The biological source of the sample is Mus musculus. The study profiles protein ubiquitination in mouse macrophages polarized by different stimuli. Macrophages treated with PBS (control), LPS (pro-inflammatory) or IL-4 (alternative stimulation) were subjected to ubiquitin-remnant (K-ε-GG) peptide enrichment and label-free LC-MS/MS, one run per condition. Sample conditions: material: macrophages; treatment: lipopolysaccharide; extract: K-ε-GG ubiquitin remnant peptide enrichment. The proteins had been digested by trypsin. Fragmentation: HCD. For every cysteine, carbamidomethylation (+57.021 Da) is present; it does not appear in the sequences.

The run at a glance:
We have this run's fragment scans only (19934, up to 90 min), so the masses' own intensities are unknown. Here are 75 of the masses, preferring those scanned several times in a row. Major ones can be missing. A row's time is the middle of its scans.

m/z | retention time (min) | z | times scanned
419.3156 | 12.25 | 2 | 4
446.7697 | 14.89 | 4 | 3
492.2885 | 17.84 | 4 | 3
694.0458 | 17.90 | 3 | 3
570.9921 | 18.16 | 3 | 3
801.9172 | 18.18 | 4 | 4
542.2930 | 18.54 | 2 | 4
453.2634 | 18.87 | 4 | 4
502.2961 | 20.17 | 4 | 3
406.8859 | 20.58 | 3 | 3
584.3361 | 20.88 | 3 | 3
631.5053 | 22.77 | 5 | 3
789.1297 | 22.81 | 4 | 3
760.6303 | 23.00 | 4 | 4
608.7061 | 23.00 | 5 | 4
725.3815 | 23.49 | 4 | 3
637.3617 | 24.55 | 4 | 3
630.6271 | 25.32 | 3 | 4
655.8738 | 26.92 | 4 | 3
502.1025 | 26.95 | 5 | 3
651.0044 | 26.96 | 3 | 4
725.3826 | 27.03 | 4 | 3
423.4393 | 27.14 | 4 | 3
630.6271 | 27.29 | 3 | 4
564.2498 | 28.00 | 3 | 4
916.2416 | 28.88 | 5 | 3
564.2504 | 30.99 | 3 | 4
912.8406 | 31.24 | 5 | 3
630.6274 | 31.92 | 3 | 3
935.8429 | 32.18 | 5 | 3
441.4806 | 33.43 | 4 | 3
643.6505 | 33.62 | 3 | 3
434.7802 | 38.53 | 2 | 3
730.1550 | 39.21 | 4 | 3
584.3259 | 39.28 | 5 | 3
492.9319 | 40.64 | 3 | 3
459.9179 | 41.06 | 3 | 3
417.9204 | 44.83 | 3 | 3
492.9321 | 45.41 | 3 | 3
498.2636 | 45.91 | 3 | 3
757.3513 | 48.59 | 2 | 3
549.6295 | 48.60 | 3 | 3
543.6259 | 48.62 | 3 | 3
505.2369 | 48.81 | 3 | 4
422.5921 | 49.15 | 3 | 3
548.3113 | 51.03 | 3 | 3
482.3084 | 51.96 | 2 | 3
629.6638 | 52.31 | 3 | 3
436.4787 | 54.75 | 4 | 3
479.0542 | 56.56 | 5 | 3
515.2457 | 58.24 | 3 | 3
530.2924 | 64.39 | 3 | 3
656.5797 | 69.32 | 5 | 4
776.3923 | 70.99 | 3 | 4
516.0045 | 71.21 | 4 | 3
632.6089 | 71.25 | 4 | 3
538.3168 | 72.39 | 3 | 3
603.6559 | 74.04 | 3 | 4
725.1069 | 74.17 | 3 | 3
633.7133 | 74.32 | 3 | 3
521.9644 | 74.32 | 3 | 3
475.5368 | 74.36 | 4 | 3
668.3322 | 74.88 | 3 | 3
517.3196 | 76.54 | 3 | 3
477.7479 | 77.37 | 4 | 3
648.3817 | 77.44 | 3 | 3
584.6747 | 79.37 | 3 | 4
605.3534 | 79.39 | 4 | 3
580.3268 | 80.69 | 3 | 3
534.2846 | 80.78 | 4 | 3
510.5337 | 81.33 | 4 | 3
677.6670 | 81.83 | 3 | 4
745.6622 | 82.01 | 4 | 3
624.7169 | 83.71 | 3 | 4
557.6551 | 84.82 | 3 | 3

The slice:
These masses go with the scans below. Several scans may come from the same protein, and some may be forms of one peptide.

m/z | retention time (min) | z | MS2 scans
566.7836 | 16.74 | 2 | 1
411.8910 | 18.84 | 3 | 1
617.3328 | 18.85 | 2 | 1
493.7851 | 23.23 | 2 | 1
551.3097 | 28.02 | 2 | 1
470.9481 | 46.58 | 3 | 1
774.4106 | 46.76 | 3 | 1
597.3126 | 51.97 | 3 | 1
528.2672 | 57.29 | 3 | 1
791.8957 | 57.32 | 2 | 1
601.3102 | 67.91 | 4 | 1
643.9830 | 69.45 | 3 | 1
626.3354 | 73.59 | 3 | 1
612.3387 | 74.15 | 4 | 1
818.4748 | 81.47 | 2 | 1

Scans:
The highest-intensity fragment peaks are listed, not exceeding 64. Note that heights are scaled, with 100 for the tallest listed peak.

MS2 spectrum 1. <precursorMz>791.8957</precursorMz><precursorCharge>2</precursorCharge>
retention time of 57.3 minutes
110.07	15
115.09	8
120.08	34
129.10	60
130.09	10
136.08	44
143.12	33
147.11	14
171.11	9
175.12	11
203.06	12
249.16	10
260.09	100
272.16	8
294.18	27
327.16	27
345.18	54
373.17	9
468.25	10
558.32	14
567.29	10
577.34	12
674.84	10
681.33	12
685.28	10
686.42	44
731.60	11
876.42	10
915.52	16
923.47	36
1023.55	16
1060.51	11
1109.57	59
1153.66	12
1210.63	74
Rank 1: SDGITSVK(gg)NSWFK
Certainty: very strong, 99%
Source protein: Asparagine synthetase [glutamine-hydrolyzing] (Asns, Q61024)
Annotation: 120.08 = immonium F; 129.10 = y1-H2O+; 130.09 = y1-NH3+; 143.12 = GI-CO internal; 147.11 = y1+; 171.11 = GI internal; 203.06 = b2+; 260.09 = b3+; 272.16 = GIT internal; 294.18 = y2+; 345.18 = a4+; 373.17 = b4+; 567.29 = y4+; 681.33 = y5+; 923.47 = y6+; 1109.57 = y8+; 1210.63 = y9+

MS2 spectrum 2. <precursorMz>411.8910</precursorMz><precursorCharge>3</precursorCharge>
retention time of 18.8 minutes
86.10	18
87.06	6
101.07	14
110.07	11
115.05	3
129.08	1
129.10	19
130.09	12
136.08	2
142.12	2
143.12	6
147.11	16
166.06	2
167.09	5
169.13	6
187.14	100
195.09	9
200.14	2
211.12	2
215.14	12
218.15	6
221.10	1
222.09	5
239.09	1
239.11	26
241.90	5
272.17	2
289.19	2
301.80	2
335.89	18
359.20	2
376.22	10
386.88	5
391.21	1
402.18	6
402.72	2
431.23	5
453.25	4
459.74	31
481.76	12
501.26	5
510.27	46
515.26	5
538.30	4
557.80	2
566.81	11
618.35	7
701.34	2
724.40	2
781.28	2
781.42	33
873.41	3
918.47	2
Rank 1: TLTHYK(gg)SAAK
Certainty: very strong, 99%
Source protein: Asparagine synthetase [glutamine-hydrolyzing] (Asns, Q61024)
Annotation: 86.10 = immonium L/I; 110.07 = immonium H; 129.10 = y1-H2O+; 130.09 = y1-NH3+; 136.08 = immonium Y; 147.11 = y1+; 187.14 = a2+; 200.14 = y2-H2O+; 211.12 = TH-CO internal; 215.14 = b2+; 218.15 = y2+; 221.10 = TH-H2O internal; 239.11 = TH internal; 289.19 = y3+; 376.22 = y4+; 391.21 = y6++; 402.18 = THY internal; 453.25 = b4+; 459.74 = y7++; 501.26 = y8-H2O++; 510.27 = y8++; 557.80 = y9-H2O++; 566.81 = y9++; 618.35 = y5+; 781.42 = y6+

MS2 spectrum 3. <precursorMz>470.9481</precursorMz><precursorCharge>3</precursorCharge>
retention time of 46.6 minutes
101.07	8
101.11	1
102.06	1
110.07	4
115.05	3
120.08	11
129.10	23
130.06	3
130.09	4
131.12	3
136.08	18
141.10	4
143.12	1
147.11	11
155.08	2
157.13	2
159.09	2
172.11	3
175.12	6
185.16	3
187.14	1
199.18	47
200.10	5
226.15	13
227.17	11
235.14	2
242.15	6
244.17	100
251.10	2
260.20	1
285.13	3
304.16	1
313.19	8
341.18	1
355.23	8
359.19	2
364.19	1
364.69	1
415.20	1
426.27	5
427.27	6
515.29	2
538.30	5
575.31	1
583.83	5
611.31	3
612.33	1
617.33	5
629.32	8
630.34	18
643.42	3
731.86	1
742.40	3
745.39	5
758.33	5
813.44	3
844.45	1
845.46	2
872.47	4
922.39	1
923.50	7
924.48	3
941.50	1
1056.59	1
Rank 1: IIQALK(gg)GTIDPK
Certainty: very strong, 99%
Source protein: Importin-8 (Ipo8, Q7TMY7)
Annotation: 101.07 = immonium Q; 101.11 = immonium K; 129.10 = y1-H2O+; 130.09 = y1-NH3+; 147.11 = y1+; 172.11 = QA-CO internal; 199.18 = a2+; 200.10 = QA internal; 226.15 = y2-H2O+; 227.17 = b2+; 242.15 = IQ internal; 244.17 = y2+; 313.19 = IQA internal; 341.18 = y3-H2O+; 355.23 = b3+; 359.19 = y3+; 426.27 = b4+; 427.27 = ALK(gg) internal; 583.83 = y10-H2O++; 612.33 = y6-H2O+; 630.34 = y6+; 872.47 = y7+; 1056.59 = y9+

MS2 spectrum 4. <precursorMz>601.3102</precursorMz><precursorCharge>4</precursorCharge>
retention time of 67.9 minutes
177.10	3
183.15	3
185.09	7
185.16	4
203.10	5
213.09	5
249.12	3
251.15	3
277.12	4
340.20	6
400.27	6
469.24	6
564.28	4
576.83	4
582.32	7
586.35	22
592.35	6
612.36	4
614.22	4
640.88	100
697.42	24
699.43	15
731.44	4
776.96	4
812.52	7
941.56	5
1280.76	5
Rank 1: ETFEDCNLLPK(gg)EILWRPK
Certainty: strong, 90%
Source protein: Asparagine synthetase [glutamine-hydrolyzing] (Asns, Q61024)
Annotation: 203.10 = a2+; 213.09 = b2-H2O+; 277.12 = FE internal; 400.27 = y3+; 469.24 = PK(gg)E internal; 586.35 = y4+; 592.35 = y8++; 640.88 = y9++; 697.42 = y10++; 699.43 = y5+; 812.52 = y6+; 941.56 = y7+; 1280.76 = y9+

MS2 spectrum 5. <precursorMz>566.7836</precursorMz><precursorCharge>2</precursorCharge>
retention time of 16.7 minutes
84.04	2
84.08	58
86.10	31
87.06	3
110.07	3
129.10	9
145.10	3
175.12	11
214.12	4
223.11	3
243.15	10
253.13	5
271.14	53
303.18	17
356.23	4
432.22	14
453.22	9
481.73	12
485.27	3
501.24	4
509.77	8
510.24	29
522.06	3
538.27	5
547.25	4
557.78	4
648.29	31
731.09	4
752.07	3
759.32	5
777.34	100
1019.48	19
Rank 1: IK(gg)ETDEQR
Certainty: very strong, 99%
Source protein: General transcription and DNA repair factor IIH helicase subunit XPD (Ercc2, O08811)
Annotation: 84.04 = immonium E-H2O; 86.10 = immonium L/I; 175.12 = y1+; 303.18 = y2+; 356.23 = b2+; 432.22 = y3+; 485.27 = b3+; 501.24 = y7-H2O++; 510.24 = y7++; 547.25 = y4+; 557.78 = precursor-H2O++; 648.29 = y5+; 759.32 = y6-H2O+; 777.34 = y6+; 1019.48 = y7+

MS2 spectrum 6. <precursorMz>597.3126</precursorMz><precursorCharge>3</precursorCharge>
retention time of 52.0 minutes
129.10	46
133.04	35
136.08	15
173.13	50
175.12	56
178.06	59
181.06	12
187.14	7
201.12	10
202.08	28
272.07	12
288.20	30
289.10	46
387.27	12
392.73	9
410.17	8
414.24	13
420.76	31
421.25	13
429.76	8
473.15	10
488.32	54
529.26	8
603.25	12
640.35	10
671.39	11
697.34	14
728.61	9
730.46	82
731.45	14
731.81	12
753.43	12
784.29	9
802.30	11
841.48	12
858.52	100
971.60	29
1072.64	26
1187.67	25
Rank 1: CQSNLDTLQK(gg)TVLR
Certainty: very strong, 99%
Source protein: General transcription and DNA repair factor IIH helicase subunit XPD (Ercc2, O08811)
Annotation: 133.04 = a1+; 173.13 = TV-CO internal; 175.12 = y1+; 201.12 = TV internal; 202.08 = SN internal; 272.07 = b2-NH3+; 288.20 = y2+; 289.10 = b2+; 387.27 = y3+; 420.76 = y6-H2O++; 421.25 = y6-NH3++; 429.76 = y6++; 473.15 = b4-NH3+; 488.32 = y4+; 730.46 = y5+; 802.30 = b7-NH3+; 841.48 = y6-NH3+; 858.52 = y6+; 971.60 = y7+; 1072.64 = y8+; 1187.67 = y9+

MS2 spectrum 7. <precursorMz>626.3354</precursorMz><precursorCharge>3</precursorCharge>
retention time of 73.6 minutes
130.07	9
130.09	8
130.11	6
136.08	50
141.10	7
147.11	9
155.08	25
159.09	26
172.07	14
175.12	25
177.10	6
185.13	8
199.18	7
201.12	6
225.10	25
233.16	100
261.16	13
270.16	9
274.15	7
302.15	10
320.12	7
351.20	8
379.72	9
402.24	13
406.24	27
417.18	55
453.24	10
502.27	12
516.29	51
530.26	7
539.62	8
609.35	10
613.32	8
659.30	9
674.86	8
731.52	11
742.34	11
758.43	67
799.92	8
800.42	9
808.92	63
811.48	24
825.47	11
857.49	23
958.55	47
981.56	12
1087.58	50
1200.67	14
Rank 1: LFPGFDLETVK(gg)NNLR
Certainty: very strong, 99%
Source protein: Asparagine synthetase [glutamine-hydrolyzing] (Asns, Q61024)
Annotation: 155.08 = PG internal; 175.12 = y1+; 201.12 = TV internal; 233.16 = a2+; 261.16 = b2+; 302.15 = FPG internal; 320.12 = GFD internal; 379.72 = y5++; 402.24 = y3+; 417.18 = PGFD internal; 516.29 = y4+; 530.26 = PGFDL internal; 659.30 = PGFDLE internal; 758.43 = y5+; 799.92 = y13-H2O++; 800.42 = y13-H2O++ 13C; 808.92 = y13++; 857.49 = y6+; 958.55 = y7+; 1087.58 = y8+; 1200.67 = y9+

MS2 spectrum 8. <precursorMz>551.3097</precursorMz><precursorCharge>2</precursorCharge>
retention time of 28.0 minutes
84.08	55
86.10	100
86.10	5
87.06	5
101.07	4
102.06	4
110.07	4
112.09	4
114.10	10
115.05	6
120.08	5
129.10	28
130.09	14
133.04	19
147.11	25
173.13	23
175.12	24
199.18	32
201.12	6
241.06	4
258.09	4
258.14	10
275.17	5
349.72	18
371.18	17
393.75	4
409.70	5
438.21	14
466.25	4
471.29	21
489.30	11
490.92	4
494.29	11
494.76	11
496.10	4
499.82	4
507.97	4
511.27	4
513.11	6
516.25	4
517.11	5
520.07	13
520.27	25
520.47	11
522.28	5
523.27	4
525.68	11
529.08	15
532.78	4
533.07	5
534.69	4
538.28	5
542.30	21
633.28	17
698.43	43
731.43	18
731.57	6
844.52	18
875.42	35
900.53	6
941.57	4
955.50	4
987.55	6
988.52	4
Rank 1: CPLK(gg)TLQK
Certainty: very strong, 99%
Source protein: Mediator of RNA polymerase II transcription subunit 15 (Med15, Q924H2)
Annotation: 84.08 = immonium K-NH3; 86.10 = immonium L/I; 101.07 = immonium Q; 129.10 = y1-H2O+; 130.09 = y1-NH3+; 133.04 = a1+; 147.11 = y1+; 258.09 = b2+; 258.14 = y2-NH3+; 275.17 = y2+; 371.18 = b3+; 471.29 = y7++; 489.30 = y4+; 542.30 = precursor-H2O++; 731.43 = y5+; 844.52 = y6+; 941.57 = y7+; 955.50 = b7+

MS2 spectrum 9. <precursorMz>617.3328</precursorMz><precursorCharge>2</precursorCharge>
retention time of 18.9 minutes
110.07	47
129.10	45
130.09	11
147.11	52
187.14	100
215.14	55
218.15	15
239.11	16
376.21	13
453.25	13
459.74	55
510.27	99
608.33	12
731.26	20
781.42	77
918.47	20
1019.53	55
Same neutral mass as scan 2, in a different charge state and at about the same time. Shared peaks include that scan's b2+, b4+, y1+, y2+, y4+, y6+, y7++ and y8++.
Rank 1: TLTHYK(gg)SAAK
Certainty: very strong, 99%
Source protein: Asparagine synthetase [glutamine-hydrolyzing] (Asns, Q61024)
Annotation: 110.07 = immonium H; 129.10 = y1-H2O+; 130.09 = y1-NH3+; 147.11 = y1+; 187.14 = a2+; 215.14 = b2+; 218.15 = y2+; 239.11 = TH internal; 376.21 = y4+; 453.25 = b4+; 459.74 = y7++; 510.27 = y8++; 608.33 = precursor-H2O++; 781.42 = y6+; 918.47 = y7+; 1019.53 = y8+

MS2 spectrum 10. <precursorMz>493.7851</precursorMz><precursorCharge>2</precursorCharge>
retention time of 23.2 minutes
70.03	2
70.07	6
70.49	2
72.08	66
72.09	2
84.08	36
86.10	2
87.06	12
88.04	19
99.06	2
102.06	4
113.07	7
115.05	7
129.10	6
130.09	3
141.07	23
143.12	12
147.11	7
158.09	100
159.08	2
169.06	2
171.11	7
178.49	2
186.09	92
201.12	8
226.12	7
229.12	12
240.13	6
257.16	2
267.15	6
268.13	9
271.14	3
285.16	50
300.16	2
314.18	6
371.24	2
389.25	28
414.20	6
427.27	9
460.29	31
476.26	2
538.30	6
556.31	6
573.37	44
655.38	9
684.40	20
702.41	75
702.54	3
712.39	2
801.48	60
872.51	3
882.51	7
Rank 1: NAVELAK(gg)K
Certainty: very strong, 99%
Source protein: Importin-8 (Ipo8, Q7TMY7)
Annotation: 72.08 = immonium V; 84.08 = immonium K-NH3; 86.10 = immonium L/I; 87.06 = a1+; 102.06 = immonium E; 129.10 = y1-H2O+; 130.09 = y1-NH3+; 143.12 = AV-CO internal; 147.11 = y1+; 158.09 = a2+; 169.06 = b2-NH3+; 171.11 = AV internal; 186.09 = b2+; 201.12 = VE-CO internal; 229.12 = VE internal; 257.16 = a3+; 267.15 = b3-H2O+; 268.13 = b3-NH3+; 285.16 = b3+; 300.16 = AVE internal; 314.18 = AK(gg) internal; 371.24 = y2-H2O+; 389.25 = y2+; 414.20 = b4+; 427.27 = LAK(gg) internal; 460.29 = y3+; 556.31 = ELAK(gg) internal; 573.37 = y4+; 684.40 = y5-H2O+; 702.41 = y5+; 801.48 = y6+; 872.51 = y7+

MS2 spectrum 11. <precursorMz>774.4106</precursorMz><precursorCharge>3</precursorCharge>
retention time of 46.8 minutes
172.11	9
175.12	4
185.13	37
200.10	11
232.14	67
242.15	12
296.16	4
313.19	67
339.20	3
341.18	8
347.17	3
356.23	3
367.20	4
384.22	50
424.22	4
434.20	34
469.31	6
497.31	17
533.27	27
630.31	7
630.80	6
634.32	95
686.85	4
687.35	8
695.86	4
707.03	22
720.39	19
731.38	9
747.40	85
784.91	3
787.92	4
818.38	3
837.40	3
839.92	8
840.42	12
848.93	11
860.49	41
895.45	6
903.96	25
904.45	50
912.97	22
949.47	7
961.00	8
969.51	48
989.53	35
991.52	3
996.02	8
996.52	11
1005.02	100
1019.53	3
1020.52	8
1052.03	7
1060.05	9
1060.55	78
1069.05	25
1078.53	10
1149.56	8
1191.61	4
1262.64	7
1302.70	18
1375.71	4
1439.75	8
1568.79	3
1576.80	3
Rank 1: ALQALQQEHK(gg)AEIITVSDGR
Certainty: very strong, 99%
Source protein: Vacuolar protein-sorting-associated protein 25 (Vps25, Q9CQ80)
Annotation: 172.11 = QA-CO internal; 175.12 = y1+; 185.13 = b2+; 200.10 = QA internal; 232.14 = y2+; 242.15 = LQ internal; 296.16 = b3-NH3+; 313.19 = b3+; 347.17 = y3+; 356.23 = a4+; 367.20 = b4-NH3+; 384.22 = b4+; 434.20 = y4+; 469.31 = a5+; 497.31 = b5+; 533.27 = y5+; 634.32 = y6+; 720.39 = y12++; 731.38 = b12++; 747.40 = y7+; 784.91 = y13++; 787.92 = b13++; 839.92 = y14-H2O++; 840.42 = y14-NH3++; 848.93 = y14++; 860.49 = y8+; 903.96 = y15-H2O++; 904.45 = y15-NH3++; 912.97 = y15++; 969.51 = y16++; 989.53 = y9+; 996.02 = y17-H2O++; 996.52 = y17-NH3++; 1005.02 = y17++; 1019.53 = b9+; 1060.05 = y18-H2O++; 1069.05 = y18++; 1302.70 = y11+; 1439.75 = y12+; 1568.79 = y13+

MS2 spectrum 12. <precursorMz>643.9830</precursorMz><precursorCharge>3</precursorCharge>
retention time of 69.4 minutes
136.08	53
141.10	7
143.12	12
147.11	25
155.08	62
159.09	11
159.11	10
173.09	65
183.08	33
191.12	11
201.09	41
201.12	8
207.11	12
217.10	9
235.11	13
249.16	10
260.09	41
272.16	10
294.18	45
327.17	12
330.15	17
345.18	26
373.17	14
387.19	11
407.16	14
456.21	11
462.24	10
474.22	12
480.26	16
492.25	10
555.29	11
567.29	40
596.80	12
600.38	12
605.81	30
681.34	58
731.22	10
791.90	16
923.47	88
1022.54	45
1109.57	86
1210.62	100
Compared with scan 1, the neutral mass is about 347.15 Da heavier. Recurring here: scan 1's y1+, y2+, y4+, y5+, y6+, y8+ and y9+.
Rank 1: EAFSDGITSVK(gg)NSWFK
Certainty: very strong, 99%
Source protein: Asparagine synthetase [glutamine-hydrolyzing] (Asns, Q61024)
Annotation: 147.11 = y1+; 159.09 = immonium W; 173.09 = a2+; 183.08 = b2-H2O+; 201.09 = b2+; 207.11 = FS-CO internal; 217.10 = FS-H2O internal; 235.11 = FS internal; 260.09 = SDG internal; 272.16 = GIT internal; 294.18 = y2+; 330.15 = b3-H2O+; 373.17 = SDGI internal; 387.19 = DGIT internal; 407.16 = FSDG internal; 462.24 = y6++; 480.26 = y3+; 555.29 = y8++; 567.29 = y4+; 596.80 = y9-H2O++; 605.81 = y9++; 681.34 = y5+; 791.90 = y13++; 923.47 = y6+; 1022.54 = y7+; 1109.57 = y8+; 1210.62 = y9+

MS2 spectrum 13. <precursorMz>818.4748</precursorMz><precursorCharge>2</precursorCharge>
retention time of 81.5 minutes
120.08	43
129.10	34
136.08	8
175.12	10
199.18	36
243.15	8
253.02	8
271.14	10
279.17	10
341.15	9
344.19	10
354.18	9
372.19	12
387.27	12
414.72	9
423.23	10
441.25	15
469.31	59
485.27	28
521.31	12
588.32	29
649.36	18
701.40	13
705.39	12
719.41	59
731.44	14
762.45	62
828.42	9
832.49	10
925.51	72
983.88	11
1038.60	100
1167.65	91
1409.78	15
Rank 1: LLK(gg)ELYLFDVLR
Certainty: very strong, 99%
Source protein: Asparagine synthetase [glutamine-hydrolyzing] (Asns, Q61024)
Annotation: 120.08 = immonium F; 136.08 = immonium Y; 175.12 = y1+; 199.18 = a2+; 344.19 = K(gg)E-CO internal; 354.18 = K(gg)E-H2O internal; 372.19 = K(gg)E internal; 387.27 = y3+; 469.31 = b3+; 485.27 = y4-NH3+; 649.36 = y5+; 705.39 = y10++; 762.45 = y6+; 925.51 = y7+; 1038.60 = y8+; 1167.65 = y9+; 1409.78 = y10+

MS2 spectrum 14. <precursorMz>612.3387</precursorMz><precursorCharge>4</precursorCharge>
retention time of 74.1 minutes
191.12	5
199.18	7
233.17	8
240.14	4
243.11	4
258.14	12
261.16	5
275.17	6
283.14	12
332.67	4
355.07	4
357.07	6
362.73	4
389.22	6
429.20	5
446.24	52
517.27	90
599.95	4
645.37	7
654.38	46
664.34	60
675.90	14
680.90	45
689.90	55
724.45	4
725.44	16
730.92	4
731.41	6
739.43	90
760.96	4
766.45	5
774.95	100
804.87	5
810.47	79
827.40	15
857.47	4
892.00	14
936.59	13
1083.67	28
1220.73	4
Rank 1: VLRNQLVLFHSAVAAYFAGNQK
Certainty: very strong, 99%
Source protein: Arfaptin-1 (Arfip1, G5E8V9)
Annotation: 233.17 = LF-CO internal; 243.11 = NQ internal; 258.14 = y2-NH3+; 261.16 = LF internal; 275.17 = y2+; 332.67 = y6++; 362.73 = b6++; 389.22 = y3+; 429.20 = y4-NH3+; 446.24 = y4+; 517.27 = y5+; 645.37 = b11-H2O++; 654.38 = b11++; 664.34 = y6+; 680.90 = b12-H2O++; 689.90 = b12++; 724.45 = b6+; 730.92 = b13-NH3++; 739.43 = b13++; 766.45 = b14-NH3++; 774.95 = b14++; 810.47 = b15++; 827.40 = y7+; 892.00 = b16++; 936.59 = b8+; 1083.67 = b9+; 1220.73 = b10+

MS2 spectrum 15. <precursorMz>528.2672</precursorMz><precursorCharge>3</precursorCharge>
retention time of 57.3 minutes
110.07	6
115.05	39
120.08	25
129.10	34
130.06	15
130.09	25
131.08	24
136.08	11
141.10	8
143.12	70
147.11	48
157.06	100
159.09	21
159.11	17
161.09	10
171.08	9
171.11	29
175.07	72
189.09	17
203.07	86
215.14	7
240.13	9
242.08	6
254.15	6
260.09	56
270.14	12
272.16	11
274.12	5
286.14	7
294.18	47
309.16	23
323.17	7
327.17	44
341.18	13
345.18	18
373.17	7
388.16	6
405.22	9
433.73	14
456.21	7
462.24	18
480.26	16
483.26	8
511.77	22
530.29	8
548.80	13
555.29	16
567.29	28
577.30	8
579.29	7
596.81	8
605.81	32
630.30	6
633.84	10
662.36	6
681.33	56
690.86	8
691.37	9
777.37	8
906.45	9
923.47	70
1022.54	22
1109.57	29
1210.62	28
The same neutral mass as scan 1, in a different charge state and at about the same time. The peaks in common include scan 1's b4+, y1+, y2+, y4+, y5+, y6+, y8+ and y9+.
Rank 1: SDGITSVK(gg)NSWFK
Certainty: very strong, 99%
Source protein: Asparagine synthetase [glutamine-hydrolyzing] (Asns, Q61024)
Annotation: 120.08 = immonium F; 129.10 = y1-H2O+; 130.09 = y1-NH3+; 143.12 = GI-CO internal; 147.11 = y1+; 159.09 = immonium W; 161.09 = TS-CO internal; 171.08 = TS-H2O internal; 171.11 = GI internal; 175.07 = a2+; 189.09 = TS internal; 203.07 = b2+; 215.14 = IT internal; 242.08 = b3-H2O+; 254.15 = GIT-H2O internal; 260.09 = b3+; 272.16 = GIT internal; 274.12 = SW internal; 286.14 = DGI internal; 294.18 = y2+; 345.18 = a4+; 373.17 = b4+; 388.16 = NSW internal; 456.21 = b5-H2O+; 462.24 = y6++; 480.26 = y3+; 511.77 = y7++; 530.29 = TSVK(gg) internal; 555.29 = y8++; 567.29 = y4+; 596.81 = y9-H2O++; 605.81 = y9++; 630.30 = K(gg)NSW internal; 662.36 = y10++; 681.33 = y5+; 690.86 = y11++; 691.37 = y11++ 13C; 906.45 = y6-NH3+; 923.47 = y6+; 1022.54 = y7+; 1109.57 = y8+; 1210.62 = y9+

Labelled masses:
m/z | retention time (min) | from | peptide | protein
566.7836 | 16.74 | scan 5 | IK(gg)ETDEQR | Ercc2
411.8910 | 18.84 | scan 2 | TLTHYK(gg)SAAK | Asns
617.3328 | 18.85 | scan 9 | TLTHYK(gg)SAAK | Asns
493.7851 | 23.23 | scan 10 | NAVELAK(gg)K | Ipo8
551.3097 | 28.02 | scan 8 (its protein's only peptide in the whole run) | CPLK(gg)TLQK | Med15 (rests on one peptide)
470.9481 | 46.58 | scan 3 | IIQALK(gg)GTIDPK | Ipo8
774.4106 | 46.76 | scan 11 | ALQALQQEHK(gg)AEIITVSDGR | Vps25
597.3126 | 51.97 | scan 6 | CQSNLDTLQK(gg)TVLR | Ercc2
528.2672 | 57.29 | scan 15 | SDGITSVK(gg)NSWFK | Asns
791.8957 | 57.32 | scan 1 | SDGITSVK(gg)NSWFK | Asns
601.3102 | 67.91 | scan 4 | ETFEDCNLLPK(gg)EILWRPK | Asns
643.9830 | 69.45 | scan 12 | EAFSDGITSVK(gg)NSWFK | Asns
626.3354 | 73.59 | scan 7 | LFPGFDLETVK(gg)NNLR | Asns
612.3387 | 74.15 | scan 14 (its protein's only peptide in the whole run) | VLRNQLVLFHSAVAAYFAGNQK | Arfip1 (rests on one peptide)
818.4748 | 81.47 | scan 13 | LLK(gg)ELYLFDVLR | Asns

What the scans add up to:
- Scans 1, 2, 4, 7, 9, 12, 13 and 15: 6 peptides of Asparagine synthetase [glutamine-hydrolyzing] (Asns, Q61024). These scans cover residues 222-236, 393-404, 450-483 and 551-560 of its 561 residues.
- Scans 3 and 10: 2 peptides of Importin-8 (Ipo8, Q7TMY7). These scans cover residues 6-17 and 497-504 of its 1010 residues.
- Scans 5 and 6: 2 peptides of General transcription and DNA repair factor IIH helicase subunit XPD (Ercc2, O08811). These scans cover residues 259-280 of its 760 residues.